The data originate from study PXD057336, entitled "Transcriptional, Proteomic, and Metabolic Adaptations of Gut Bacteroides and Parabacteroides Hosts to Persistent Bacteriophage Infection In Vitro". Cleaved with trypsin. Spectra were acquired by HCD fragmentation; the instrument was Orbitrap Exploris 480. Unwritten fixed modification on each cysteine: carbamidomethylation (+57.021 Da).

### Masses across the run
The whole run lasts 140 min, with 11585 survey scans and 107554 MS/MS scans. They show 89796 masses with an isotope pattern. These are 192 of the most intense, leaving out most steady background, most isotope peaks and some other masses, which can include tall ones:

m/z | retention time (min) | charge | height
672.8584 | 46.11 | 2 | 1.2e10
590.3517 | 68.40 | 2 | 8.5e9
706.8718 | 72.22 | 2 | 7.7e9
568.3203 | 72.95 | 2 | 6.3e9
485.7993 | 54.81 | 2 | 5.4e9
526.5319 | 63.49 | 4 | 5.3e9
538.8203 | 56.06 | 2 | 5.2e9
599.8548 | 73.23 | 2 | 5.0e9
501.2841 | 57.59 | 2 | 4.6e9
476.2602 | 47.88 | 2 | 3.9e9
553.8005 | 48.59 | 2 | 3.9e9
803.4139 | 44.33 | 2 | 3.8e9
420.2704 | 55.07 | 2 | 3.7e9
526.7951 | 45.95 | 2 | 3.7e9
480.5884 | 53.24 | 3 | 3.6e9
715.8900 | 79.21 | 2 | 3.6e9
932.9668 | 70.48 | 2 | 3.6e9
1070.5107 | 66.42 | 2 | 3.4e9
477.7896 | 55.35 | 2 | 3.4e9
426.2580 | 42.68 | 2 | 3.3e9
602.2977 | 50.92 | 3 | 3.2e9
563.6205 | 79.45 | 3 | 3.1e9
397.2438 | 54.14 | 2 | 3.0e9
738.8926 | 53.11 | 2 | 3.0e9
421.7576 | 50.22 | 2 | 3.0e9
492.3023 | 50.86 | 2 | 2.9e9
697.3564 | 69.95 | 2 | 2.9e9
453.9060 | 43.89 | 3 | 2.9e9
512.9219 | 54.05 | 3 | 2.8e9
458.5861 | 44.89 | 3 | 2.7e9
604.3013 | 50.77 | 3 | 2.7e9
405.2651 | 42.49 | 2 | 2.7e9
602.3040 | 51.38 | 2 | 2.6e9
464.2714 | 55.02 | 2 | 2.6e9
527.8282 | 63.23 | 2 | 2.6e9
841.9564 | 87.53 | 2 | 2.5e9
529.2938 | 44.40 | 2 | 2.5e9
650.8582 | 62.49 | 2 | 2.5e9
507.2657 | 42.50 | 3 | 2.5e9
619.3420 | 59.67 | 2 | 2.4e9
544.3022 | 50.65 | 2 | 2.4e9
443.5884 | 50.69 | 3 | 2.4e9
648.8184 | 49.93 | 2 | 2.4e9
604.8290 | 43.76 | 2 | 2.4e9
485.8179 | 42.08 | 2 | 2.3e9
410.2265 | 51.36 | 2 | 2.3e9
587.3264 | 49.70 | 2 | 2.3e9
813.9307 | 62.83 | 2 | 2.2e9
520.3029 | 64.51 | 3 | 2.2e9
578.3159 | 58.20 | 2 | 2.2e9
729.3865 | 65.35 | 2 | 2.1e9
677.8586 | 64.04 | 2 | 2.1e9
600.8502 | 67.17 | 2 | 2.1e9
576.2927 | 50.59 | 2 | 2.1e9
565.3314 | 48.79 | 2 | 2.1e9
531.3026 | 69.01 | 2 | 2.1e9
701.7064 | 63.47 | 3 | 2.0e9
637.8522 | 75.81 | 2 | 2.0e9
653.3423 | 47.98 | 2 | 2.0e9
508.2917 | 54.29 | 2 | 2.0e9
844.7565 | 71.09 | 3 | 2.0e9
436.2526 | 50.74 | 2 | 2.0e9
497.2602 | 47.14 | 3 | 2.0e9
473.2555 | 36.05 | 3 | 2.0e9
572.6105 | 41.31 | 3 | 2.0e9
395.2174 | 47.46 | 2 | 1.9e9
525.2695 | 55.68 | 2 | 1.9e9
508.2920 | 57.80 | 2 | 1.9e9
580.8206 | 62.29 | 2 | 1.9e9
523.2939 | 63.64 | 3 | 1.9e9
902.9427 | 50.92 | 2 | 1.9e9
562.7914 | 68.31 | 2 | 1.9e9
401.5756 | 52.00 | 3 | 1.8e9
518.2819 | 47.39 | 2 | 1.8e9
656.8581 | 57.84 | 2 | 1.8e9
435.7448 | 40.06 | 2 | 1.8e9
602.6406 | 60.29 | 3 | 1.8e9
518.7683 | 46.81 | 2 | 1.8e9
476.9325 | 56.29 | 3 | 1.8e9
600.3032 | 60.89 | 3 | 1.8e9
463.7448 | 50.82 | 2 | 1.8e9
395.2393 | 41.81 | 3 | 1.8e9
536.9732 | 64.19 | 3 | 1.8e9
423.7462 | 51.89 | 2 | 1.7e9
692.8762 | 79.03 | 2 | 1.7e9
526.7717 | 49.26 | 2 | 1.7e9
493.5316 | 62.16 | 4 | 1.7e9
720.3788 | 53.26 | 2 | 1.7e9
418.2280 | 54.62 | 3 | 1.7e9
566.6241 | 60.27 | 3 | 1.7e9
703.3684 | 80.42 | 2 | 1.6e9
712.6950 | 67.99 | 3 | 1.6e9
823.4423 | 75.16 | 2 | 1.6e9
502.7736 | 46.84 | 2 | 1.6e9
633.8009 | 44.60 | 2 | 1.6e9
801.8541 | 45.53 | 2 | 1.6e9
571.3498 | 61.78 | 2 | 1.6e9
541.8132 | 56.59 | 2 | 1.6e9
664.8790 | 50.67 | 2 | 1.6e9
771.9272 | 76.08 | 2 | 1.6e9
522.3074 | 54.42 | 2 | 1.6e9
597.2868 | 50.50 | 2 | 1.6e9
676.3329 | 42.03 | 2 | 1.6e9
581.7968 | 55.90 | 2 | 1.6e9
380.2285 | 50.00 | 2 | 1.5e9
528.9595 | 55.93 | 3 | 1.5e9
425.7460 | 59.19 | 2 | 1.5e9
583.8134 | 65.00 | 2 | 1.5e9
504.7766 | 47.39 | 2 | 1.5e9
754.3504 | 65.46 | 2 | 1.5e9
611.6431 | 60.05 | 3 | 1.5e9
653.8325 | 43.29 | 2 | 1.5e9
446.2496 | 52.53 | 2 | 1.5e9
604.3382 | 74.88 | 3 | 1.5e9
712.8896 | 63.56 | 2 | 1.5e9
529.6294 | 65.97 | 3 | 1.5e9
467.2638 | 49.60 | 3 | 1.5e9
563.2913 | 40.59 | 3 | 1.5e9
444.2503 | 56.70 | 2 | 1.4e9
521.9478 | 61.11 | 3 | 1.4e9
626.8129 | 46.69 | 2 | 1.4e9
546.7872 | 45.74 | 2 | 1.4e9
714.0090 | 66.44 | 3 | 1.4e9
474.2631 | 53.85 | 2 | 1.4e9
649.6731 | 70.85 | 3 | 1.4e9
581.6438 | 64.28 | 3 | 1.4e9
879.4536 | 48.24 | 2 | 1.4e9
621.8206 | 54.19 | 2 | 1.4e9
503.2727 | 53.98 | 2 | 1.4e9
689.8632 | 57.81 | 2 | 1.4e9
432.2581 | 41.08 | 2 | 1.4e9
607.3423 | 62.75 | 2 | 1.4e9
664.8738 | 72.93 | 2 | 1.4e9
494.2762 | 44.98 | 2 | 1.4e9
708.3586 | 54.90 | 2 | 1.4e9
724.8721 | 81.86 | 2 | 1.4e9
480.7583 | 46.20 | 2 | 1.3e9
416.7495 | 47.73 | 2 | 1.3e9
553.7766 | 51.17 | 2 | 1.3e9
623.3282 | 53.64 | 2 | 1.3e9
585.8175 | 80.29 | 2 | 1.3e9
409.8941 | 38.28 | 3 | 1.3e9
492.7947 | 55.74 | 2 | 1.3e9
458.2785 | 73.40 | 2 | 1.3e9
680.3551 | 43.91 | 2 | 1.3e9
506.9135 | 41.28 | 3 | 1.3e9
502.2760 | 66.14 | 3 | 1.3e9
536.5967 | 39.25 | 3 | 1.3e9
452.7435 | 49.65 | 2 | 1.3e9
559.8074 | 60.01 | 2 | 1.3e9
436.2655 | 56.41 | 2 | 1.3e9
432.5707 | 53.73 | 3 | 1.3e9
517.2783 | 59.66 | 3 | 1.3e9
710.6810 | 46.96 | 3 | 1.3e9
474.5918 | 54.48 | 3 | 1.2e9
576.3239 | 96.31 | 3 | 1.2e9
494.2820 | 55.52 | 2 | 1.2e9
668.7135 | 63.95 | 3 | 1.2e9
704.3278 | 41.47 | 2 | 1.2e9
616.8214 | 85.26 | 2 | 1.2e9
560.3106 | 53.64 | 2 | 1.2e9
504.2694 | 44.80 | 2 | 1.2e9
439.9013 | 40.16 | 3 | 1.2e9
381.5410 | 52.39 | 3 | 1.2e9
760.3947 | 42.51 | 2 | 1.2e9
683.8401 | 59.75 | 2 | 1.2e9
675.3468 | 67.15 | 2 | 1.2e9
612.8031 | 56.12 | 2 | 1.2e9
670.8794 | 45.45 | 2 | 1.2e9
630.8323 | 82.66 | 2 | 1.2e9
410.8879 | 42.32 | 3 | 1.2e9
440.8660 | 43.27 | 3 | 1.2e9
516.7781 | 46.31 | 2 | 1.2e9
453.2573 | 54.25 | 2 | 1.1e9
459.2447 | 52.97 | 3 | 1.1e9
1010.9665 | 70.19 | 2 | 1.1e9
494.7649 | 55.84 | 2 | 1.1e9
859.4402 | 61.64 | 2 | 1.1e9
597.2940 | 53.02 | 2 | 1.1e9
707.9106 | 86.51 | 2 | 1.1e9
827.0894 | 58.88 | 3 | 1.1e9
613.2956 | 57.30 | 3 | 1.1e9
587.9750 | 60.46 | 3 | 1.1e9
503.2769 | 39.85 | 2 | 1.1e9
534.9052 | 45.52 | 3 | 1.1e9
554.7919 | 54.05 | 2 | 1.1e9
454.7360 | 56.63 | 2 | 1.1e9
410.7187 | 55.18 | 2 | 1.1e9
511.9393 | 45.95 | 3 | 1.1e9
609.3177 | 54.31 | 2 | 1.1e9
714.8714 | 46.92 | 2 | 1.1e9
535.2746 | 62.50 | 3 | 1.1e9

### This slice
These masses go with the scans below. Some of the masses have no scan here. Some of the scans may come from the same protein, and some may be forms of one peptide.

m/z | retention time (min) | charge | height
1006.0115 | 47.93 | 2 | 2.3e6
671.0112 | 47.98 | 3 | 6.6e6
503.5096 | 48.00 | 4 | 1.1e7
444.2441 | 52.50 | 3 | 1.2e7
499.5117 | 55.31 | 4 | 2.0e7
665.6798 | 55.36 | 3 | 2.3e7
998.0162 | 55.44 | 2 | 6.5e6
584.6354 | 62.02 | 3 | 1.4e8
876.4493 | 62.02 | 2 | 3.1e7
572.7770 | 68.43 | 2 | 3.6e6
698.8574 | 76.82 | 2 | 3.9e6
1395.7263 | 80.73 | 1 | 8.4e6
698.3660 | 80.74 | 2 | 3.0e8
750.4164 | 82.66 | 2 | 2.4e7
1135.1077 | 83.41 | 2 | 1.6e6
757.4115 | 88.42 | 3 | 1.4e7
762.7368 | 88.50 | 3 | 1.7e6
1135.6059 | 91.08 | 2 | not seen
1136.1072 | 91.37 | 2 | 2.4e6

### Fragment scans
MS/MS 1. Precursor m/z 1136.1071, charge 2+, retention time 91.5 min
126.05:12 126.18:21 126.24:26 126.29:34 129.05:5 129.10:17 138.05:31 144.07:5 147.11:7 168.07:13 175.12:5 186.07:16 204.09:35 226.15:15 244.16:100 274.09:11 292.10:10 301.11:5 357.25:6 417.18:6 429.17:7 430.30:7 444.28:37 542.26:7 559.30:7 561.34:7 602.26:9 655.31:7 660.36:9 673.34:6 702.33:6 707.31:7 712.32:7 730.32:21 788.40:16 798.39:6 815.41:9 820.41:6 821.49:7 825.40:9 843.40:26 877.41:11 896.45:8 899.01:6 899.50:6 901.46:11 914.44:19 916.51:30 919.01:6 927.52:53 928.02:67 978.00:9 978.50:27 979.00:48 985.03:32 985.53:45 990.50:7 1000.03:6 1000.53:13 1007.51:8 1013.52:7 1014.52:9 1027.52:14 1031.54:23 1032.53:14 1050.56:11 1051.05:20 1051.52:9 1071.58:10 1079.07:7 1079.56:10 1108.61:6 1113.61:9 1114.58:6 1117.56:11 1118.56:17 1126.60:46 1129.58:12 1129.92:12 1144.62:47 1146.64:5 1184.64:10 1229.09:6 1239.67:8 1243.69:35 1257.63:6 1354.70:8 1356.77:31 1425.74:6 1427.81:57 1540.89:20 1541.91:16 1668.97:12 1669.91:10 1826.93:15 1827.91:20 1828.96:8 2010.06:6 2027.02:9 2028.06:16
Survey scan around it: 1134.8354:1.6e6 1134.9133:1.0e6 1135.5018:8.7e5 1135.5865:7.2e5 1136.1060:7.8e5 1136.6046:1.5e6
Candidates, best first: {"LGMN[Deamidated]GQQIALVLDKQTDSLPK selected as M+1": 0.90}
Protein: Chaperone protein ClpB (clpB, A0A3E4KXN7, Bacteroides intestinalis)
Labelled peaks:
* 244.16 = y(2)
* 928.02 = y(17)++ iso1
* 1427.81 = y(13)
* 927.52 = y(17)++
* 1144.62 = y(10)
* 1126.60 = b(11)
* 985.53 = y(18)++ iso1
* 444.28 = y(4)
* 1243.69 = y(11)
* 985.03 = y(18)++
* 1356.77 = y(12)
* 916.51 = y(8)
* 843.40 = b(8)
* 1031.54 = y(9)
* 730.32 = b(7)
* 1540.89 = y(14)
* 914.44 = b(9)
* 129.10 = y(1)-H2O
* 226.15 = y(2)-H2O
* 1826.93 = b(17)
* 1027.52 = b(10)
* 1668.97 = y(15)
* 1050.56 = y(19)++
* 1079.56 = y(20)++ iso1
* 602.26 = b(6)
* 815.41 = a(8)
* 1014.52 = y(9)-NH3
* 825.40 = b(8)-H2O
* 660.36 = y(6)
* 1239.67 = b(12)
* 1354.70 = b(13)
* 1013.52 = y(9)-H2O
* 1079.07 = y(20)++
* 559.30 = y(5)
* 429.17 = N[Deamidated]GQQ internal
* 147.11 = y(1)
* 417.18 = b(4)
* 919.01 = y(17)-NH3++
* 357.25 = y(3)
* 899.01 = y(16)++
* 301.11 = N[Deamidated]GQ internal

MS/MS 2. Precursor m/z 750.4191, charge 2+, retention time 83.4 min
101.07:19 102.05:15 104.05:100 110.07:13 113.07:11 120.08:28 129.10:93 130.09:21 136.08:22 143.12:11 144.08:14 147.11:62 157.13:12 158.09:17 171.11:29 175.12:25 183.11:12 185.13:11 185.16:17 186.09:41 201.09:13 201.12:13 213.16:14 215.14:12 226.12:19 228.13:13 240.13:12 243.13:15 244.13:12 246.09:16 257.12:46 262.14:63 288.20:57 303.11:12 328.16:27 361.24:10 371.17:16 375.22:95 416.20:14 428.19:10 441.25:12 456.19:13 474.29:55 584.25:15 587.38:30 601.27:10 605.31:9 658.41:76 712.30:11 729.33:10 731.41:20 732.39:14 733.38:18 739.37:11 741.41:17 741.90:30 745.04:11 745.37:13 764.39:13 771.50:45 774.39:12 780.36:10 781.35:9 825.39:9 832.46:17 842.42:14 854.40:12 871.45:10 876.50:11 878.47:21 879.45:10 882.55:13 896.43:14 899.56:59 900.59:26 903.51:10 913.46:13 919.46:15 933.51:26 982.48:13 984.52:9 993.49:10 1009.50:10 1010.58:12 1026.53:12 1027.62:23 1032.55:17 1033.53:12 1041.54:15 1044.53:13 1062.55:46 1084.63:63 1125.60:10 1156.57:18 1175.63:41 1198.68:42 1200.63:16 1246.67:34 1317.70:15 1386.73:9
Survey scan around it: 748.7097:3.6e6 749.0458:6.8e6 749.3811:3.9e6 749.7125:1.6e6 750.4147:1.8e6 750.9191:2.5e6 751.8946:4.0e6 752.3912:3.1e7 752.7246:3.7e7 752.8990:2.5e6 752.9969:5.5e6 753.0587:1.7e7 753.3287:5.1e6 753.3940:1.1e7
Candidates, best first: {"LGMNGQQIALVLDK": 0.99}
Protein: Chaperone protein ClpB (clpB, A0A3E4KXN7, Bacteroides intestinalis)
Labelled peaks:
* 104.05 = M immonium
* 375.22 = y(3)
* 129.10 = y(1)-H2O
* 658.41 = y(6)
* 1084.63 = y(10)
* 262.14 = y(2)
* 147.11 = y(1)
* 899.56 = y(8)
* 474.29 = y(4)
* 257.12 = QQ internal
* 771.50 = y(7)
* 1198.68 = y(11)
* 186.09 = GQ internal
* 587.38 = y(5)
* 741.90 = p-NH3++
* 171.11 = b(2)
* 1027.62 = y(9)
* 130.09 = y(1)-NH3
* 101.07 = Q immonium
* 741.41 = p-H2O++
* 158.09 = GQ-CO internal
* 185.16 = LV-CO internal
* 246.09 = MN internal
* 584.25 = b(6)-NH3
* 213.16 = LV internal
* 896.43 = b(9)-NH3
* 416.20 = b(4)
* 842.42 = b(8)
* 456.19 = b(5)-NH3
* 913.46 = b(9)
* 157.13 = IA-CO internal
* 244.13 = y(2)-H2O
* 303.11 = GMN internal
* 1010.58 = y(9)-NH3
* 1026.53 = b(10)
* 712.30 = b(7)-NH3
* 143.12 = a(2)
* 185.13 = IA internal
* 729.33 = b(7)
* 1009.50 = b(10)-NH3
* 1125.60 = b(11)
* 601.27 = b(6)
* 825.39 = b(8)-NH3
* 1386.73 = y(13)

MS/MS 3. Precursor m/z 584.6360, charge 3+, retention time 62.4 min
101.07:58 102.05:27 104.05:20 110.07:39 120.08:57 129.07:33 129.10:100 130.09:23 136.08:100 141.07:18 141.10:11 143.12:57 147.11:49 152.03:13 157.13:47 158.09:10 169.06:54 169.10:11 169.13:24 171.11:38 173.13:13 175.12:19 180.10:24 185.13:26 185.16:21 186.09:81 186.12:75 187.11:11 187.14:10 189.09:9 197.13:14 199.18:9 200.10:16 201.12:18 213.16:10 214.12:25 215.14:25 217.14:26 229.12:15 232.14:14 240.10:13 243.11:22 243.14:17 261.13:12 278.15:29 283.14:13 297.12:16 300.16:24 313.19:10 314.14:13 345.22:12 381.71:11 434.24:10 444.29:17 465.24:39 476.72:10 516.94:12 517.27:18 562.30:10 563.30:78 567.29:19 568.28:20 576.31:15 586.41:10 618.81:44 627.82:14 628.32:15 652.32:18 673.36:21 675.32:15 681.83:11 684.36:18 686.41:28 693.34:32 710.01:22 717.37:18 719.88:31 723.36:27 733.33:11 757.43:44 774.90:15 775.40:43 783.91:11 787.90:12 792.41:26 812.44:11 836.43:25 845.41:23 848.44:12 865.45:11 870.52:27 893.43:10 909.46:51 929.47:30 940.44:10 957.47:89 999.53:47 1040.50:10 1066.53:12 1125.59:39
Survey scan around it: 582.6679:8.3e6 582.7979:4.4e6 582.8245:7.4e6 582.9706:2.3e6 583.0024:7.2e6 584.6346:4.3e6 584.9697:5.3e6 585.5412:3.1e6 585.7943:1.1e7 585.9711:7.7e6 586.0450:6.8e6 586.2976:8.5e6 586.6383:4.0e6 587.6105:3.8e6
Candidates, best first: {"GQQAIEPVHVMQGVMK": 0.99}
Protein: Chaperone protein ClpB (clpB, A0A3E4KXN7, Bacteroides intestinalis)
Labelled peaks:
* 129.10 = y(1)-H2O
* 186.09 = b(2)
* 563.30 = y(10)++
* 101.07 = Q immonium
* 169.06 = b(2)-NH3
* 147.11 = y(1)
* 618.81 = y(11)-H2O++
* 465.24 = y(8)++
* 1125.59 = y(10)
* 110.07 = H immonium
* 693.34 = y(6)
* 719.88 = y(13)++
* 929.47 = y(8)
* 278.15 = y(2)
* 102.05 = E immonium
* 792.41 = y(7)
* 130.09 = y(1)-NH3
* 104.05 = M immonium
* 684.36 = y(12)++
* 297.12 = b(3)-NH3
* 628.32 = y(11)++ iso1
* 774.90 = y(14)-H2O++
* 627.82 = y(11)++
* 261.13 = y(2)-NH3
* 783.91 = y(14)++
* 313.19 = QAI internal
* 562.30 = y(5)
* 158.09 = a(2)
* 434.24 = y(4)

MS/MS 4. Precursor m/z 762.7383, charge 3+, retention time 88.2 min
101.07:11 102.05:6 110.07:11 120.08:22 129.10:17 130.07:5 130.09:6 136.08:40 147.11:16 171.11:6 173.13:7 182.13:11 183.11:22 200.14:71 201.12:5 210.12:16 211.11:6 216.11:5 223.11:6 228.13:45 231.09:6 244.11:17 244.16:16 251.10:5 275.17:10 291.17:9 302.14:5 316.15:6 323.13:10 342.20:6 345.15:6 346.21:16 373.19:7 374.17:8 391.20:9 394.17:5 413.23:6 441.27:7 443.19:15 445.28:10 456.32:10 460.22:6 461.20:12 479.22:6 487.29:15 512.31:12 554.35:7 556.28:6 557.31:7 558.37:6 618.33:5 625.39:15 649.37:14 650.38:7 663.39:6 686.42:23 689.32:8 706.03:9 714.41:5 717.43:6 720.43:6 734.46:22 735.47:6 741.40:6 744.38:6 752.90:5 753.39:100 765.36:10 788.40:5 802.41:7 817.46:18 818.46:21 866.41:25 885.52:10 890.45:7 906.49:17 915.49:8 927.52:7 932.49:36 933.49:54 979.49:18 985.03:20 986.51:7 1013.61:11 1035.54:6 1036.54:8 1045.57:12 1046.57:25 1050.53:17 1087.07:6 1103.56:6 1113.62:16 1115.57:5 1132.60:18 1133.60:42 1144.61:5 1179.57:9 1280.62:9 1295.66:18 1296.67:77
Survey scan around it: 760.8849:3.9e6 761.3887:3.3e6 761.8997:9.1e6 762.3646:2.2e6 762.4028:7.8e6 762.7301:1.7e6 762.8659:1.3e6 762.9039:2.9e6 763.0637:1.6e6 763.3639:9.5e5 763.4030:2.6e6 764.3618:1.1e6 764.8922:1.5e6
Candidates, best first: {"LGM[Oxidation]N[Deamidated]GQQIALVLDKQTDSLPK": 0.80}
Protein: Chaperone protein ClpB (clpB, A0A3E4KXN7, Bacteroides intestinalis), if the peptide is right
Labelled peaks:
* 985.03 = y(18)++
* 129.10 = y(1)-H2O
* 244.16 = y(2)
* 147.11 = y(1)
* 101.07 = Q immonium
* 706.03 = y(19)+++
* 927.52 = y(17)++
* 741.40 = p-CH4SO+++
* 171.11 = b(2)
* 1087.07 = y(20)++
* 130.09 = y(1)-NH3
* 1144.61 = y(10)
* 788.40 = y(7)
* 714.41 = y(13)++

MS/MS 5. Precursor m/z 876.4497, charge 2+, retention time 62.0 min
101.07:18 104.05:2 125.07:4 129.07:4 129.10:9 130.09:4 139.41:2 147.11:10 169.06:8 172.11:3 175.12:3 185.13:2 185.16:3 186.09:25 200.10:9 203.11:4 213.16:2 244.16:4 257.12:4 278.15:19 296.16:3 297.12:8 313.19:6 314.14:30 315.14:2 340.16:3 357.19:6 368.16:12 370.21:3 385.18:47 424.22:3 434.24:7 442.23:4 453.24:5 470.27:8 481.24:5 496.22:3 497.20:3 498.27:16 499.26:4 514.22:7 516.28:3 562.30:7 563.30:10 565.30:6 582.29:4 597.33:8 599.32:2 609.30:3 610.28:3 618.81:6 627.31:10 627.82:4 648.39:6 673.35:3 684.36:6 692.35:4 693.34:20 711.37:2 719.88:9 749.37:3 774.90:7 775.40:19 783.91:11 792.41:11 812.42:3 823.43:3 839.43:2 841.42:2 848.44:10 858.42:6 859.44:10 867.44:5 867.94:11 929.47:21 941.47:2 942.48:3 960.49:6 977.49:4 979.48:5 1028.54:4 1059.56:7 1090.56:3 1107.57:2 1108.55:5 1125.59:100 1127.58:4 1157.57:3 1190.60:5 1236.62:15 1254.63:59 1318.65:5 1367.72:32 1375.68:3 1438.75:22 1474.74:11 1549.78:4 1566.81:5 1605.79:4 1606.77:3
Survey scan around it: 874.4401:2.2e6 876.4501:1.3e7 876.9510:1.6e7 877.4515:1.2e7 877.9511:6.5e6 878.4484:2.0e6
Same neutral mass as scan 3, in a different charge state and at about the same time. Shared peaks include that scan's y(7), y(8), y(10), y(10)++, y(11)++, y(12)++, y(13)++ and y(14)++.
Candidates, best first: {"GQQAIEPVHVMQGVMK": 0.99}
Protein: Chaperone protein ClpB (clpB, A0A3E4KXN7, Bacteroides intestinalis)
Labelled peaks:
* 1125.59 = y(10)
* 1254.63 = y(11)
* 385.18 = b(4)
* 1367.72 = y(12)
* 314.14 = b(3)
* 186.09 = b(2)
* 1438.75 = y(13)
* 929.47 = y(8)
* 693.34 = y(6)
* 278.15 = y(2)
* 101.07 = Q immonium
* 498.27 = b(5)
* 1236.62 = y(11)-H2O
* 368.16 = b(4)-NH3
* 792.41 = y(7)
* 1474.74 = b(14)
* 867.94 = p-NH3++
* 783.91 = y(14)++
* 147.11 = y(1)
* 563.30 = y(10)++
* 627.31 = b(6)
* 200.10 = QA internal
* 719.88 = y(13)++
* 129.10 = y(1)-H2O
* 297.12 = b(3)-NH3
* 169.06 = b(2)-NH3
* 470.27 = a(5)
* 1059.56 = b(10)
* 434.24 = y(4)
* 562.30 = y(5)
* 774.90 = y(14)-H2O++
* 618.81 = y(11)-H2O++
* 313.19 = QAI internal
* 357.19 = a(4)
* 684.36 = y(12)++
* 960.49 = b(9)
* 481.24 = b(5)-NH3
* 1318.65 = b(12)
* 1566.81 = y(14)
* 867.44 = p-H2O++
* 1190.60 = b(11)
* 257.12 = QQ internal
* 692.35 = PVHVMQ internal
* 442.23 = QAIE internal
* 1549.78 = y(14)-NH3
* 627.82 = y(11)++
* 130.09 = y(1)-NH3
* 1605.79 = b(15)
* 1028.54 = y(9)
* 610.28 = b(6)-NH3
* 823.43 = b(8)
* 942.48 = b(9)-H2O
* 1375.68 = b(13)
* 609.30 = b(6)-H2O
* 172.11 = QA-CO internal
* 104.05 = M immonium
* 839.43 = y(15)-NH3++
* 185.13 = AI internal

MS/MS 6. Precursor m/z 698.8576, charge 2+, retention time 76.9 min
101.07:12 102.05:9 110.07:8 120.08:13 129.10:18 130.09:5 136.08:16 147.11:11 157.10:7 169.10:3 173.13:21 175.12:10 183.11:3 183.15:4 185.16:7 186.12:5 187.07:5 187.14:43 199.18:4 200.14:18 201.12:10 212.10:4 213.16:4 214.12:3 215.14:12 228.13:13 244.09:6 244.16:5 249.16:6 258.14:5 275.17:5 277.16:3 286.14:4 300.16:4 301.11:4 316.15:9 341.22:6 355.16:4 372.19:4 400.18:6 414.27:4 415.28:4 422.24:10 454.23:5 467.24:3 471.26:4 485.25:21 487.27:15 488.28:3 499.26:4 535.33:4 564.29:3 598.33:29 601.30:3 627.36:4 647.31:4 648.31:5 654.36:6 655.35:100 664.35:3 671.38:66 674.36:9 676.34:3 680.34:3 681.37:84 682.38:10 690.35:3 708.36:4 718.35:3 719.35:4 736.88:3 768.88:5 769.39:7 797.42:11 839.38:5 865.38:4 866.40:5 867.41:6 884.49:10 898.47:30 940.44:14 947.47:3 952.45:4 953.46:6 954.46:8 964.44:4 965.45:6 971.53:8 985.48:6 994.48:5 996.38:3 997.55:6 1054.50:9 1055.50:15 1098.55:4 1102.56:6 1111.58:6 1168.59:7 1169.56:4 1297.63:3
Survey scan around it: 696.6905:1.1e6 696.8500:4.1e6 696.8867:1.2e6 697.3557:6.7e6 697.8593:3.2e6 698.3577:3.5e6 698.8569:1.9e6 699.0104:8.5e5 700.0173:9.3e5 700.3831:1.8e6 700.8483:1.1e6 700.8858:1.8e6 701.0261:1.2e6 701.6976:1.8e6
Candidates, best first: {"VGENVTN[Deamidated]FIFQK": 0.99}
Protein: Chaperone protein ClpB (clpB, A0A3E4KXN7, Bacteroides intestinalis)
Labelled peaks:
* 898.47 = y(7)
* 129.10 = a(2)
* 120.08 = F immonium
* 101.07 = Q immonium
* 147.11 = y(1)
* 797.42 = y(6)
* 682.38 = y(5)
* 422.24 = y(3)
* 102.05 = E immonium
* 157.10 = b(2)
* 400.18 = b(4)
* 1111.58 = y(9)
* 997.55 = y(8)
* 130.09 = y(1)-NH3
* 258.14 = a(3)
* 275.17 = y(2)
* 286.14 = b(3)
* 471.26 = a(5)
* 499.26 = b(5)
* 372.19 = a(4)
* 535.33 = y(4)
* 1297.63 = y(11)
* 690.35 = p-NH3++

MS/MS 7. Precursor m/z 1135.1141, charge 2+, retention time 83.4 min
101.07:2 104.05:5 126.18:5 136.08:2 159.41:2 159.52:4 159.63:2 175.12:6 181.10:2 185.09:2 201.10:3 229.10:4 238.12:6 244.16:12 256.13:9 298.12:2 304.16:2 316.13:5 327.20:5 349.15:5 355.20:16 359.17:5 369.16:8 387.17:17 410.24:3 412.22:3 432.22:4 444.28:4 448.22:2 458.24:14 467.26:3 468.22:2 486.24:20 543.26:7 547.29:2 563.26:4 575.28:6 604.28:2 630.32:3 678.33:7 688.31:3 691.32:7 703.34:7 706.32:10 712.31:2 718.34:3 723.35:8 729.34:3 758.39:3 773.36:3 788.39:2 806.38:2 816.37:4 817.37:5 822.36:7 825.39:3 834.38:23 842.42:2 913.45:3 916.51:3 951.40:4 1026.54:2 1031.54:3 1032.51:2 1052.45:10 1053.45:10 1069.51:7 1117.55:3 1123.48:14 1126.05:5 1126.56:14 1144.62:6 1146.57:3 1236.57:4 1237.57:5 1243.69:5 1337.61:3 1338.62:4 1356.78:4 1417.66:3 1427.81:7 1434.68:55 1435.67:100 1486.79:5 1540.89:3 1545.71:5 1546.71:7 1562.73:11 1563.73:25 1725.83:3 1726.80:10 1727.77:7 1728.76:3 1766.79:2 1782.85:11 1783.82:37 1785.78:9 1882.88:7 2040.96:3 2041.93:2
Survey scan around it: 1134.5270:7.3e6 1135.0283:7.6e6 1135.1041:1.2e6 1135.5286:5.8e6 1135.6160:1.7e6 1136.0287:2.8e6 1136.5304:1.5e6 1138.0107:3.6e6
Against scan 2, this peptide measures about 769.39 Da heavier. Recurring here: that scan's b(7), b(8), b(9) and b(10). Moved by the same mass: that scan's y(1) to 916.51 (y(8) here), y(2) to 1031.54 (y(9) here), y(3) to 1144.62 (y(10) here), y(4) to 1243.69 (y(11) here), y(5) to 1356.78 (y(12) here).
Candidates, best first: {"LGMNGQQIALVLDKQTDSLPK": 0.90}
Protein: Chaperone protein ClpB (clpB, A0A3E4KXN7, Bacteroides intestinalis)
Labelled peaks:
* 244.16 = y(2)
* 1427.81 = y(13)
* 1144.62 = y(10)
* 104.05 = M immonium
* 1243.69 = y(11)
* 1356.78 = y(12)
* 444.28 = y(4)
* 1540.89 = y(14)
* 913.45 = b(9)
* 916.51 = y(8)
* 825.39 = b(8)-NH3
* 1031.54 = y(9)
* 729.34 = b(7)
* 101.07 = Q immonium
* 1026.54 = b(10)
* 842.42 = b(8)
* 712.31 = b(7)-NH3
Likely interfering peptide: MPSAVGYQPTLATEMGAMQER, charge 2, m/z 1134.53; its peaks: y(1) 175.12, b(2) 229.10, y(2) 304.16, b(3) 316.13, b(4) 387.17, y(3) 432.22, b(5) 486.24, b(6) 543.26, y(4) 563.26, y(6) 691.32, b(7) 706.32, y(7) 822.36, b(8) 834.38, y(8) 951.40, y(9) 1052.45, y(10) 1123.48, y(11) 1236.57, y(12) 1337.61, y(13) 1434.68, y(14) 1562.73

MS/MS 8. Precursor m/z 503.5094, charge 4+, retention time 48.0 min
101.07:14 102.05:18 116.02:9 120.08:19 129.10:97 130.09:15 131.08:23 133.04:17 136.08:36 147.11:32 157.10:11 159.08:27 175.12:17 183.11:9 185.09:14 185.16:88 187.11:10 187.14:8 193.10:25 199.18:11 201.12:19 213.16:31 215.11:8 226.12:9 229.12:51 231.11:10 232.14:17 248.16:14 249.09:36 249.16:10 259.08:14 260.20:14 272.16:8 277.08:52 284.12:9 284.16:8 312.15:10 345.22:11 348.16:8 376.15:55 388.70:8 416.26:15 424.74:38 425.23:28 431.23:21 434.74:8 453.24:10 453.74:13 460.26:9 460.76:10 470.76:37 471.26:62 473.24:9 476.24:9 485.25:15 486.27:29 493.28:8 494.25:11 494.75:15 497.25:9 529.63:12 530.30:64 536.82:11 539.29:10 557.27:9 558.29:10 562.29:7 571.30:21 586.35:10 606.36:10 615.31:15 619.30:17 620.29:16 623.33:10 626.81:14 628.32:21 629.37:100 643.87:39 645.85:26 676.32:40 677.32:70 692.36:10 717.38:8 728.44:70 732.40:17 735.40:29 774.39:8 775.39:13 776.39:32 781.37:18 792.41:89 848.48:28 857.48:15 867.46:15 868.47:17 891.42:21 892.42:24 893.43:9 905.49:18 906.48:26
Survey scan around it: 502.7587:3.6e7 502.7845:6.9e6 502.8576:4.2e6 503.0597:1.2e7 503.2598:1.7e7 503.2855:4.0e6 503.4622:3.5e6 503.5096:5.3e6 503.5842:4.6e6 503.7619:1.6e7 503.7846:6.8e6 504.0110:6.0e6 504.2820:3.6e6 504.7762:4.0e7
Candidates, best first: {"SRGQQAIEPVHVM[Oxidation]QGVMK": 0.80, "SRGQQAIEPVHVMQGVM[Oxidation]K": 0.10}
Protein: Chaperone protein ClpB (clpB, A0A3E4KXN7, Bacteroides intestinalis)
Labelled peaks, taking the likeliest candidate:
* 129.10 = y(1)-H2O
* 147.11 = y(1)
* 571.30 = y(10)++
* 628.32 = b(6)
* 102.05 = E immonium
* 130.09 = y(1)-NH3
* 626.81 = y(11)-H2O++
* 101.07 = Q immonium
* 692.36 = y(12)++
* 473.24 = y(8)++
* 557.27 = b(5)
* 215.11 = b(4)++
Likely interfering peptide: M[Oxidation]EVVNALGR, charge 2, m/z 502.76; its peaks: y(1) 175.12, y(2) 232.14, b(2) 277.08, y(3) 345.22, b(3) 376.15, y(4) 416.26, y(5) 530.30, y(6) 629.37, y(7) 728.44

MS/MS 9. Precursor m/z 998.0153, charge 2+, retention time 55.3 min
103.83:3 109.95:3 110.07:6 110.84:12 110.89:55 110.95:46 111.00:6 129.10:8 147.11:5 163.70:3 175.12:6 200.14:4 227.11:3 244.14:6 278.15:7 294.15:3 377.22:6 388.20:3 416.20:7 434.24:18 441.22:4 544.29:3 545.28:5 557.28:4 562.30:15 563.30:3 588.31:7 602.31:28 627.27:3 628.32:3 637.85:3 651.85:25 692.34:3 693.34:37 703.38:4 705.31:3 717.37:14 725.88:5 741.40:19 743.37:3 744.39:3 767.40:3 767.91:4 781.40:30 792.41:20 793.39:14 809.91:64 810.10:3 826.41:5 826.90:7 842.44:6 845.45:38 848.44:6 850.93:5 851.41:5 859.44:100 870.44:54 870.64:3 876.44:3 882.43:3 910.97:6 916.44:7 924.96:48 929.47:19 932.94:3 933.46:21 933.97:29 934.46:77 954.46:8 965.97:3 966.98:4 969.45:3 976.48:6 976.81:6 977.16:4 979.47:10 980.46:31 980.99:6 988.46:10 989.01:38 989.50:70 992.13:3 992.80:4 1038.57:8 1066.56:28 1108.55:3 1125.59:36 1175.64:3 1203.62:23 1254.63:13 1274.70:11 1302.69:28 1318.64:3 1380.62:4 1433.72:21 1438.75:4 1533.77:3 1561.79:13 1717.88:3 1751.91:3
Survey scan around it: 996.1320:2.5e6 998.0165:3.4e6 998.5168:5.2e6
Compared with scan 3, this peptide measures about 243.13 Da heavier. Recurring here: scan 3's y(2), y(4), y(5), y(6), y(7), y(8), y(10) and y(10)++.
Candidates, best first: {"SRGQQAIEPVHVMQGVMK": 0.99}
Protein: Chaperone protein ClpB (clpB, A0A3E4KXN7, Bacteroides intestinalis)
Labelled peaks:
* 859.44 = b(16)++
* 989.50 = p-NH3++
* 809.91 = b(15)++
* 870.44 = b(8)
* 924.96 = b(17)++
* 989.01 = p-H2O++
* 693.34 = y(6)
* 1125.59 = y(10)
* 781.40 = b(14)++
* 1066.56 = b(10)
* 602.31 = b(11)++
* 1302.69 = b(12)
* 651.85 = b(12)++
* 1203.62 = b(11)
* 1433.72 = b(13)
* 792.41 = y(7)
* 929.47 = y(8)
* 741.40 = b(7)
* 434.24 = y(4)
* 562.30 = y(5)
* 717.37 = b(13)++
* 1254.63 = y(11)
* 1561.79 = b(14)
* 1274.70 = a(12)
* 129.10 = y(1)-H2O
* 1038.57 = a(10)
* 916.44 = b(17)-NH3++
* 416.20 = VMQG internal
* 278.15 = y(2)
* 110.07 = H immonium
* 377.22 = y(3)
* 244.14 = b(2)
* 147.11 = y(1)
* 545.28 = y(5)-NH3
* 850.93 = b(16)-NH3++
* 557.28 = b(5)
* 1438.75 = y(13)
* 1108.55 = y(10)-NH3
* 563.30 = y(10)++
* 1751.91 = y(16)
* 227.11 = b(2)-NH3
* 628.32 = b(6)
* 876.44 = y(16)++
* 1717.88 = b(16)

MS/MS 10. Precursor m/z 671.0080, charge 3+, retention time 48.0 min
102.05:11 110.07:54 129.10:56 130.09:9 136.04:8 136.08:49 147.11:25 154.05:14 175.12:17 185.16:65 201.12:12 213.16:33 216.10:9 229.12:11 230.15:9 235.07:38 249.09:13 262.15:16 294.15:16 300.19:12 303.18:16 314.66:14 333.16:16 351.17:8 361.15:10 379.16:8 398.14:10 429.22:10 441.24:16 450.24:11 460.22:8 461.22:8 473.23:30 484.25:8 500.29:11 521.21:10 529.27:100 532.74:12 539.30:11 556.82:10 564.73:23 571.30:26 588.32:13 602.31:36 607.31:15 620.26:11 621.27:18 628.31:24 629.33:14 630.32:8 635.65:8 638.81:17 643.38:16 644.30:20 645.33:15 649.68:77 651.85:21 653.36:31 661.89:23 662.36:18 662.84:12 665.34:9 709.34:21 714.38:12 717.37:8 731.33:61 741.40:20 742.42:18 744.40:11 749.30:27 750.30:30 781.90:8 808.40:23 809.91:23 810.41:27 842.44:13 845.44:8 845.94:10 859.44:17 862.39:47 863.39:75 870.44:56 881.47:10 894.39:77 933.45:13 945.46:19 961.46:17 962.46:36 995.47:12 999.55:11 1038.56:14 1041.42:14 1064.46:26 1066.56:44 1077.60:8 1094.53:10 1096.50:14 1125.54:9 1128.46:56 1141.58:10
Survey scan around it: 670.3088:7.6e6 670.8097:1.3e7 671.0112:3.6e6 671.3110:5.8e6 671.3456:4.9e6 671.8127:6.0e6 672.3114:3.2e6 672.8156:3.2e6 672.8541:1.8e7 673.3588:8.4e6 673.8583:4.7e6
Compared with scan 9, this peptide measures about 15.99 Da heavier. The peaks in common include scan 9's b(8), b(10), b(11)++, b(12)++, b(13)++, b(15)++, b(16)++ and y(1). Moved by the same mass: that scan's y(2) to 294.15, y(4) to 450.24, y(6) to 709.34, y(7) to 808.40, y(8) to 945.46.
Candidates, best first: {"SRGQQAIEPVHVMQGVM[Oxidation]K": 0.99}
Protein: Chaperone protein ClpB (clpB, A0A3E4KXN7, Bacteroides intestinalis)
Labelled peaks:
* 649.68 = p-CH4SO+++
* 129.10 = y(1)-H2O
* 870.44 = b(8)
* 110.07 = H immonium
* 1066.56 = b(10)
* 602.31 = b(11)++
* 473.23 = y(8)++
* 810.41 = b(15)++ iso1
* 571.30 = y(10)++
* 147.11 = y(1)
* 628.31 = b(6)
* 808.40 = y(7)
* 809.91 = b(15)++
* 709.34 = y(6)
* 651.85 = b(12)++
* 741.40 = b(7)
* 945.46 = y(8)
* 859.44 = b(16)++
* 294.15 = y(2)
* 441.24 = y(8)-CH4SO++
* 314.66 = b(6)++
* 1038.56 = a(10)
* 744.40 = y(7)-CH4SO
* 102.05 = E immonium
* 450.24 = y(4)
* 881.47 = y(8)-CH4SO
* 429.22 = b(4)
* 1141.58 = y(10)
* 130.09 = y(1)-NH3
* 230.15 = y(2)-CH4SO
* 665.34 = p-NH3+++
* 484.25 = b(9)++
* 717.37 = b(13)++
Likely interfering peptide: VLSM[Oxidation]YSDPEQR, charge 2, m/z 670.81; its peaks: y(1) 175.12, b(2) 213.16, b(3) 300.19, y(2) 303.18, y(4) 529.27, y(5) 644.30, y(6) 731.33, y(7) 894.39, y(8) 1041.42, y(9) 1128.46

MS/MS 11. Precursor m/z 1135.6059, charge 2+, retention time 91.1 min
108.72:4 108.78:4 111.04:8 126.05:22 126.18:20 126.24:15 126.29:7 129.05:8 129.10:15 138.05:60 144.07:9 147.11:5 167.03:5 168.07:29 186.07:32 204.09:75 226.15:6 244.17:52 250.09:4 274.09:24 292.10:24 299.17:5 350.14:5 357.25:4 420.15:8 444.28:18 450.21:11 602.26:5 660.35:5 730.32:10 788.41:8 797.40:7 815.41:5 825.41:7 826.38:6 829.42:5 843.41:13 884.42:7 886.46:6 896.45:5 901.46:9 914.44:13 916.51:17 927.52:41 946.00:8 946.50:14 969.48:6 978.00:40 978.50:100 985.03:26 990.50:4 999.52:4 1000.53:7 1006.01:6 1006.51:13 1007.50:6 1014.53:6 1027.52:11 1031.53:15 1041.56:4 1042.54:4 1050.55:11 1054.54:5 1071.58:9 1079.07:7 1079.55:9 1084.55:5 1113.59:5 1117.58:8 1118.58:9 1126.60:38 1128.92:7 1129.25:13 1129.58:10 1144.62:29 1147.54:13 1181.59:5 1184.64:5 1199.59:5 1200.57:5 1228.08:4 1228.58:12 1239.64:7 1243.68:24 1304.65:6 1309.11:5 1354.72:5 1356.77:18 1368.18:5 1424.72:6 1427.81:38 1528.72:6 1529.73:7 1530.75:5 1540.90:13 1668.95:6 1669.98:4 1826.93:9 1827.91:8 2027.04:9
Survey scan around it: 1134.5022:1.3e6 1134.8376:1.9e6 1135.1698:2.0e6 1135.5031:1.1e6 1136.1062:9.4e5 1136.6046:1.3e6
Relative to scan 7, the neutral mass is about 0.98 Da heavier. The peaks in common include scan 7's y(4), y(8), y(9), y(10), y(11), y(12), y(13) and y(14). Moved by the same mass: scan 7's b(7) to 730.32, b(8) to 843.41, b(9) to 914.44, b(10) to 1027.52.
Candidates, best first: {"LGMN[Deamidated]GQQIALVLDKQTDSLPK": 0.99}
Protein: Chaperone protein ClpB (clpB, A0A3E4KXN7, Bacteroides intestinalis)
Labelled peaks:
* 244.17 = y(2)
* 927.52 = y(17)++
* 1427.81 = y(13)
* 1126.60 = b(11)
* 1144.62 = y(10)
* 985.03 = y(18)++
* 1243.68 = y(11)
* 1356.77 = y(12)
* 444.28 = y(4)
* 916.51 = y(8)
* 1031.53 = y(9)
* 129.10 = y(1)-H2O
* 843.41 = b(8)
* 1540.90 = y(14)
* 914.44 = b(9)
* 1027.52 = b(10)
* 1050.55 = y(19)++
* 730.32 = b(7)
* 2027.04 = b(19)
* 1826.93 = b(17)
* 788.41 = y(7)
* 1079.07 = y(20)++
* 1668.95 = y(15)
* 226.15 = y(2)-H2O
* 826.38 = b(8)-NH3
* 815.41 = a(8)
* 602.26 = b(6)
* 660.35 = y(6)
* 147.11 = y(1)
* 357.25 = y(3)
* 1041.56 = y(19)-H2O++

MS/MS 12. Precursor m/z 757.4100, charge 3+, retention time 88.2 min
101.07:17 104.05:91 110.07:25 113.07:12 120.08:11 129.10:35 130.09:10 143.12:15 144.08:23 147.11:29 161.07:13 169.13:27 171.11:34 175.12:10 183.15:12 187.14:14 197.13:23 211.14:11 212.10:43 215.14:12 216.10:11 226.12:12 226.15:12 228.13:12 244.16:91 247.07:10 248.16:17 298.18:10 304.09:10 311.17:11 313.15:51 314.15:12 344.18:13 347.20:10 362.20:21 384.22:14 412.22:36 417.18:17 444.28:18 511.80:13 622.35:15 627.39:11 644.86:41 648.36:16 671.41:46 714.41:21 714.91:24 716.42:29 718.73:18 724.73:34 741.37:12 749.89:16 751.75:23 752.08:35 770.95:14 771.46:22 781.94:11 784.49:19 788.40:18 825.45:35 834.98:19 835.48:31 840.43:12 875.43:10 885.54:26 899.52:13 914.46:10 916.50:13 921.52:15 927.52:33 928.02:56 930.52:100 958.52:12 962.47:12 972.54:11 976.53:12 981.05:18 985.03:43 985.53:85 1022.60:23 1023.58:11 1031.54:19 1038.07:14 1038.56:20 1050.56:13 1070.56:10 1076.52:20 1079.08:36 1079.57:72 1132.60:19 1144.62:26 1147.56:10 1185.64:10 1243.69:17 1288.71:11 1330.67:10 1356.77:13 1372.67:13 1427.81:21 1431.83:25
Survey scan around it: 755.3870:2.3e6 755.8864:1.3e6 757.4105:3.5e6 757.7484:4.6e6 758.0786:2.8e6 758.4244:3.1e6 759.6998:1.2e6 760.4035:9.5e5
Same neutral mass as scan 11, in a different charge state, but 3 min earlier. Shared peaks include scan 11's y(10), y(11), y(12), y(13), y(17)++, y(18)++, y(19)++ and y(20)++.
Candidates, best first: {"LGMN[Deamidated]GQQIALVLDKQTDSLPK": 0.95}
Protein: Chaperone protein ClpB (clpB, A0A3E4KXN7, Bacteroides intestinalis)
Labelled peaks:
* 244.16 = y(2)
* 104.05 = M immonium
* 985.53 = y(18)++ iso1
* 928.02 = y(17)++ iso1
* 985.03 = y(18)++
* 1079.08 = y(20)++
* 129.10 = y(1)-H2O
* 171.11 = b(2)
* 927.52 = y(17)++
* 835.48 = y(15)++ iso1
* 147.11 = y(1)
* 1144.62 = y(10)
* 714.91 = y(13)++ iso1
* 771.46 = y(14)++ iso1
* 714.41 = y(13)++
* 1427.81 = y(13)
* 834.98 = y(15)++
* 1031.54 = y(9)
* 788.40 = y(7)
* 444.28 = y(4)
* 101.07 = Q immonium
* 417.18 = b(4)
* 1243.69 = y(11)
* 143.12 = a(2)
* 622.35 = y(11)++
* 770.95 = y(14)++
* 1050.56 = y(19)++
* 916.50 = y(8)
* 1356.77 = y(12)
* 226.15 = y(2)-H2O
* 976.53 = y(18)-NH3++
* 314.15 = GQQ internal
* 130.09 = y(1)-NH3
* 298.18 = SLP internal
* 304.09 = GMN[Deamidated] internal
* 1070.56 = y(20)-NH3++

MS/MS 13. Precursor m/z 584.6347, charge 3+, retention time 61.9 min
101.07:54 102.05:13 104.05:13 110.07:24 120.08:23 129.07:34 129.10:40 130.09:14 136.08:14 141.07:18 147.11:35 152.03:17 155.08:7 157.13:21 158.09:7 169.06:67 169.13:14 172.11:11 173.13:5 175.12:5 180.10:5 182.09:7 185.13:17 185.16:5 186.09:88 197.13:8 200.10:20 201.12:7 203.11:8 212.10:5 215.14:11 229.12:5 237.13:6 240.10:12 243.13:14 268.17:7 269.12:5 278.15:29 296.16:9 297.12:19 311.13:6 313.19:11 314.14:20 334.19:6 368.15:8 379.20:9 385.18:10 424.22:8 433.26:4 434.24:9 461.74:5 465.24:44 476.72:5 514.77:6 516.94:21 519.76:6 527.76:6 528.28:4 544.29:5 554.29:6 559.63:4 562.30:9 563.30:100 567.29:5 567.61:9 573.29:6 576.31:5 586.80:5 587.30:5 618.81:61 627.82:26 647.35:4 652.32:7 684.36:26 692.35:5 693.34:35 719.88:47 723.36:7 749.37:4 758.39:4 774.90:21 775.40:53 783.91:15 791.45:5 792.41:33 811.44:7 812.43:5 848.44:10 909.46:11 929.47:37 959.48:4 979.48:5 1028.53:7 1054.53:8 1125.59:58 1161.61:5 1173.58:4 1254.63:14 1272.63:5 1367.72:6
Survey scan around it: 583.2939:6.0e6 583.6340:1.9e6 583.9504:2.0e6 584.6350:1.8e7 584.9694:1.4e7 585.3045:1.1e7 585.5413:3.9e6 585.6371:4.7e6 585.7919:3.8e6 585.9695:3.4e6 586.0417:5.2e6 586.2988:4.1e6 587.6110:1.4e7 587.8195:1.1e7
The same neutral mass as scan 5, at another charge and at about the same time. The peaks in common include scan 5's y(10), y(10)++, y(11), y(11)++, y(12), y(12)++, y(13)++ and y(14)++.
Candidates, best first: {"GQQAIEPVHVMQGVMK": 0.99}
Protein: Chaperone protein ClpB (clpB, A0A3E4KXN7, Bacteroides intestinalis)
Labelled peaks:
* 563.30 = y(10)++
* 186.09 = b(2)
* 169.06 = b(2)-NH3
* 618.81 = y(11)-H2O++
* 1125.59 = y(10)
* 101.07 = Q immonium
* 719.88 = y(13)++
* 465.24 = y(8)++
* 129.10 = y(1)-H2O
* 929.47 = y(8)
* 693.34 = y(6)
* 147.11 = y(1)
* 792.41 = y(7)
* 278.15 = y(2)
* 627.82 = y(11)++
* 684.36 = y(12)++
* 110.07 = H immonium
* 157.13 = AI-CO internal
* 774.90 = y(14)-H2O++
* 200.10 = QA internal
* 314.14 = b(3)
* 297.12 = b(3)-NH3
* 185.13 = AI internal
* 783.91 = y(14)++
* 130.09 = y(1)-NH3
* 243.13 = IE internal
* 169.13 = PV-CO internal
* 1254.63 = y(11)
* 102.05 = E immonium
* 104.05 = M immonium
* 215.14 = IE-CO internal
* 172.11 = QA-CO internal
* 313.19 = QAI internal
* 385.18 = b(4)
* 562.30 = y(5)
* 434.24 = y(4)
* 197.13 = PV internal
* 368.15 = b(4)-NH3
* 158.09 = a(2)
* 1028.53 = y(9)
* 334.19 = PVH internal
* 237.13 = VH internal
* 514.77 = y(9)++
* 1367.72 = y(12)
* 692.35 = PVHVMQ internal
* 587.30 = b(11)-H2O++ iso1
* 586.80 = b(11)-H2O++
* 1173.58 = b(11)-NH3
* 433.26 = PVHV internal

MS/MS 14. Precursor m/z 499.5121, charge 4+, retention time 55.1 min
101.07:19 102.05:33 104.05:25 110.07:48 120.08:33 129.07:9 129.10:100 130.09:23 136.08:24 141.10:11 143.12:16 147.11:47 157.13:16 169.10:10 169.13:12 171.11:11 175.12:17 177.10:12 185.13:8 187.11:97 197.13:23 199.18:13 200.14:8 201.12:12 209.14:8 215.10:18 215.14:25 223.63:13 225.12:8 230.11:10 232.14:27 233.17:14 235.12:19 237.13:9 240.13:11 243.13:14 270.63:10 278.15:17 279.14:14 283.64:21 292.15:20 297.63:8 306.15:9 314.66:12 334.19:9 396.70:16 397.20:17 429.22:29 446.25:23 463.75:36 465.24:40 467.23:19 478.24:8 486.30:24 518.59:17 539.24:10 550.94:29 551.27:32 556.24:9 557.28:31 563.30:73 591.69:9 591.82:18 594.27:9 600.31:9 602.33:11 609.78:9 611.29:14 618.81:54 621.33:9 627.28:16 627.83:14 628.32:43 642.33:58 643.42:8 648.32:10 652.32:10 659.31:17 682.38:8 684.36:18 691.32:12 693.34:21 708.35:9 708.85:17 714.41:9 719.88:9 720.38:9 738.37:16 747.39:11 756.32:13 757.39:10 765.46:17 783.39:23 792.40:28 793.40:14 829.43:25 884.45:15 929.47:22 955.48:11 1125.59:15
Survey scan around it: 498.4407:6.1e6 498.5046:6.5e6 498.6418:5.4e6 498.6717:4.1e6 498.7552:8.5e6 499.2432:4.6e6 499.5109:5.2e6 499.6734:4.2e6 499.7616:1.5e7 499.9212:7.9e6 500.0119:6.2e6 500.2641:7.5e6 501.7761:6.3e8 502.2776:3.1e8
Same neutral mass as scan 9, at another charge and at about the same time. The peaks in common include scan 9's b(6), y(1), y(2), y(6), y(7), y(8), y(10) and y(10)++.
Candidates, best first: {"SRGQQAIEPVHVMQGVMK": 0.99}
Protein: Chaperone protein ClpB (clpB, A0A3E4KXN7, Bacteroides intestinalis)
Labelled peaks:
* 129.10 = y(1)-H2O
* 563.30 = y(10)++
* 618.81 = y(11)-H2O++
* 110.07 = H immonium
* 147.11 = y(1)
* 628.32 = b(6)
* 465.24 = y(8)++
* 102.05 = E immonium
* 557.28 = b(5)
* 429.22 = b(4)
* 792.40 = y(7)
* 104.05 = M immonium
* 130.09 = y(1)-NH3
* 929.47 = y(8)
* 693.34 = y(6)
* 101.07 = Q immonium
* 684.36 = y(12)++
* 708.85 = b(13)-NH3++
* 278.15 = y(2)
* 1125.59 = y(10)
* 627.83 = y(11)++
* 611.29 = b(6)-NH3
* 279.14 = b(5)++
* 314.66 = b(6)++
* 270.63 = b(5)-NH3++
* 334.19 = PVH internal
* 306.15 = b(6)-NH3++
* 720.38 = y(13)++ iso1
* 719.88 = y(13)++
Likely interfering peptide: DVTGAVAHVGDEVTK, charge 3, m/z 499.92; its peaks: y(6) 648.32, y(7) 747.39, y(8) 884.45, y(9) 955.48

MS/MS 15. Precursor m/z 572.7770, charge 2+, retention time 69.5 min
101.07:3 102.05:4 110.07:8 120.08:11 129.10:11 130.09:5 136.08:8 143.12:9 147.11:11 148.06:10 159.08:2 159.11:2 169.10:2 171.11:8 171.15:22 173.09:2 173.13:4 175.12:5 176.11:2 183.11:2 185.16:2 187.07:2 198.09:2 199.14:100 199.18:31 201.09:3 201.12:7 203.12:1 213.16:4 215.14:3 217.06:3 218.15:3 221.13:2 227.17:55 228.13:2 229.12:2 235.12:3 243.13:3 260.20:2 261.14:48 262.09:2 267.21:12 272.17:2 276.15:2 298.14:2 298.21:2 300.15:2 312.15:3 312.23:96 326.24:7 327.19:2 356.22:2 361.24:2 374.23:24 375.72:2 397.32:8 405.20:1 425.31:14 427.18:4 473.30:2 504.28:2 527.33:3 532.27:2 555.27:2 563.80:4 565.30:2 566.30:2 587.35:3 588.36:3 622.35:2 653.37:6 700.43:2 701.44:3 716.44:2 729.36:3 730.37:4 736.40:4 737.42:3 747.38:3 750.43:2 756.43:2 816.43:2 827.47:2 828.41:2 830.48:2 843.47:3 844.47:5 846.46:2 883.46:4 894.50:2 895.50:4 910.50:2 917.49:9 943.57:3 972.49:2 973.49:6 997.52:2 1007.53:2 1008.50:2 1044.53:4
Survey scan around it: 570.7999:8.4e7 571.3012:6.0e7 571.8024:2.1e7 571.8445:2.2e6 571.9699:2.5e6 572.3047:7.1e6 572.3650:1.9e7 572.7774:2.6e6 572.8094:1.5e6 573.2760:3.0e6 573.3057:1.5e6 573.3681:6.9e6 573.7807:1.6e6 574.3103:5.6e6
Candidates, best first: {"M[Oxidation]NFNNFTIK": 0.90}
Protein: Chaperone protein ClpB (clpB, A0A3E4KXN7, Bacteroides intestinalis)
Labelled peaks:
* 129.10 = y(1)-H2O
* 120.08 = F immonium
* 147.11 = y(1)
* 130.09 = y(1)-NH3
* 736.40 = y(6)
* 883.46 = y(7)
* 260.20 = y(2)
* 198.09 = b(2)-CH4SO
* 262.09 = b(2)
* 997.52 = y(8)
* 622.35 = y(5)
* 361.24 = y(3)

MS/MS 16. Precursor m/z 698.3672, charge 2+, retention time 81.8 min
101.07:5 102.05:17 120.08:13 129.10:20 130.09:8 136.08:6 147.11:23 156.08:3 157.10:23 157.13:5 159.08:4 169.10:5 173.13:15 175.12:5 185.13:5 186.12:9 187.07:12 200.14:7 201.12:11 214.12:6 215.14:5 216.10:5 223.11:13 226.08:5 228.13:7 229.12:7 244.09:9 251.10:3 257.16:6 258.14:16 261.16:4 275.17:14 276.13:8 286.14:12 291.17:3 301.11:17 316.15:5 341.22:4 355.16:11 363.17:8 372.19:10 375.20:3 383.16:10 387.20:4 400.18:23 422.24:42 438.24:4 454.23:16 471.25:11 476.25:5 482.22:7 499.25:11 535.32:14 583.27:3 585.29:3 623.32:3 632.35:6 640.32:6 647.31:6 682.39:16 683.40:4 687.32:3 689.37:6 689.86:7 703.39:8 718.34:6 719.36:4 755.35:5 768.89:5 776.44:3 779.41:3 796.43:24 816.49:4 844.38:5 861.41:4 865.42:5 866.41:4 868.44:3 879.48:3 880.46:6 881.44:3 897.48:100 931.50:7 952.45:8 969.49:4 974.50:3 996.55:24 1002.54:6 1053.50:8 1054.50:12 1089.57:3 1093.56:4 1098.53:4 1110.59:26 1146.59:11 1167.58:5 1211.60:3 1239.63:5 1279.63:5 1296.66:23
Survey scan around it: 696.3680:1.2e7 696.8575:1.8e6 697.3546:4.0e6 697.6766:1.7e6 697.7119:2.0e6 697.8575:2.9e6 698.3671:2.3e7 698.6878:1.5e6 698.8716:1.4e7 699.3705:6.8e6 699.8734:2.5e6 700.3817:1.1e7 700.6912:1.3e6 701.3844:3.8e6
Compared with scan 6, this peptide measures about 0.98 Da lighter. The peaks in common include scan 6's b(3), b(4), b(5), y(1), y(2), y(3), y(4) and y(5). Shifted by that mass: that scan's y(6) to 796.43, y(7) to 897.48, y(8) to 996.55, y(9) to 1110.59, y(11) to 1296.66.
Candidates, best first: {"VGENVTNFIFQK": 0.99}
Protein: Chaperone protein ClpB (clpB, A0A3E4KXN7, Bacteroides intestinalis)
Labelled peaks:
* 897.48 = y(7)
* 422.24 = y(3)
* 1110.59 = y(9)
* 796.43 = y(6)
* 996.55 = y(8)
* 157.10 = b(2)
* 400.18 = b(4)
* 1296.66 = y(11)
* 147.11 = y(1)
* 129.10 = a(2)
* 301.11 = GEN internal
* 102.05 = E immonium
* 682.39 = y(5)
* 258.14 = a(3)
* 173.13 = VT-CO internal
* 535.32 = y(4)
* 275.17 = y(2)
* 120.08 = F immonium
* 187.07 = GE internal
* 286.14 = b(3)
* 201.12 = VT internal
* 499.25 = b(5)
* 471.25 = a(5)
* 372.19 = a(4)
* 383.16 = b(4)-NH3
* 244.09 = EN internal
* 186.12 = NV-CO internal
* 130.09 = y(1)-NH3
* 276.13 = FQ internal
* 363.17 = TNF internal
* 689.86 = p-NH3++
* 482.22 = b(5)-NH3
* 257.16 = y(2)-H2O
* 640.32 = y(11)-NH3++
* 214.12 = NV internal
* 689.37 = p-H2O++
* 880.46 = y(7)-NH3
* 476.25 = TNFI internal
* 844.38 = b(8)-NH3
* 101.07 = Q immonium
* 1279.63 = y(11)-NH3
* 1239.63 = y(10)
* 216.10 = TN internal
* 226.08 = EN-H2O internal
* 1093.56 = y(9)-NH3
* 261.16 = FI internal
* 159.08 = GE-CO internal
* 861.41 = b(8)
* 879.48 = y(7)-H2O
* 779.41 = y(6)-NH3
* 375.20 = NFI internal
* 583.27 = b(6)-NH3
* 974.50 = b(9)
Likely interfering peptide: NLLTSFAGESQAR, charge 2, m/z 697.35; its peaks: y(1) 175.12, b(2) 228.13, b(3) 341.22, y(6) 647.31, y(7) 718.34, y(8) 865.42, y(9) 952.45, y(10) 1053.50

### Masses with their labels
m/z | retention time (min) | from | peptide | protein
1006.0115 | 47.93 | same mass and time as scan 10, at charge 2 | SRGQQAIEPVHVMQGVM[Oxidation]K | clpB
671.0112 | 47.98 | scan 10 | SRGQQAIEPVHVMQGVM[Oxidation]K | clpB
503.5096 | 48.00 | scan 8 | SRGQQAIEPVHVM[Oxidation]QGVMK (site uncertain) | clpB
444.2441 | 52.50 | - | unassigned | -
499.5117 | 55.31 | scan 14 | SRGQQAIEPVHVMQGVMK | clpB
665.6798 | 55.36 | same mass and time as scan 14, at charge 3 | SRGQQAIEPVHVMQGVMK | clpB
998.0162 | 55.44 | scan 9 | SRGQQAIEPVHVMQGVMK | clpB
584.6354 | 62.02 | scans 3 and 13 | GQQAIEPVHVMQGVMK | clpB
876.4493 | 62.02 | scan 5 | GQQAIEPVHVMQGVMK | clpB
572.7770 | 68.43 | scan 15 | M[Oxidation]NFNNFTIK | clpB
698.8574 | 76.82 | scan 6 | VGENVTN[Deamidated]FIFQK | clpB
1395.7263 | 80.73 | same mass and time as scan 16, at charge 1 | VGENVTNFIFQK | clpB
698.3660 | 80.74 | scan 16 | VGENVTNFIFQK | clpB
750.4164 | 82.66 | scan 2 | LGMNGQQIALVLDK | clpB
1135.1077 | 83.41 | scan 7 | LGMNGQQIALVLDKQTDSLPK | clpB
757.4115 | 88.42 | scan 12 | LGMN[Deamidated]GQQIALVLDKQTDSLPK | clpB
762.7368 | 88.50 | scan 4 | LGM[Oxidation]N[Deamidated]GQQIALVLDKQTDSLPK (uncertain) | clpB, if the peptide is right
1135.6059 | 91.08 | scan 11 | LGMN[Deamidated]GQQIALVLDKQTDSLPK | clpB
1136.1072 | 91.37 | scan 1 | LGMN[Deamidated]GQQIALVLDKQTDSLPK selected as M+1 | clpB

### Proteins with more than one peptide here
- Scans 1, 2, 3, 5, 6, 7, 8, 9, 10, 11, 12, 13, 14, 15 and 16: 6 peptides of Chaperone protein ClpB (clpB, A0A3E4KXN7, Bacteroides intestinalis). These scans cover residues 1-9 and 23-73 of its 862 residues. Scan 4 may belong here too.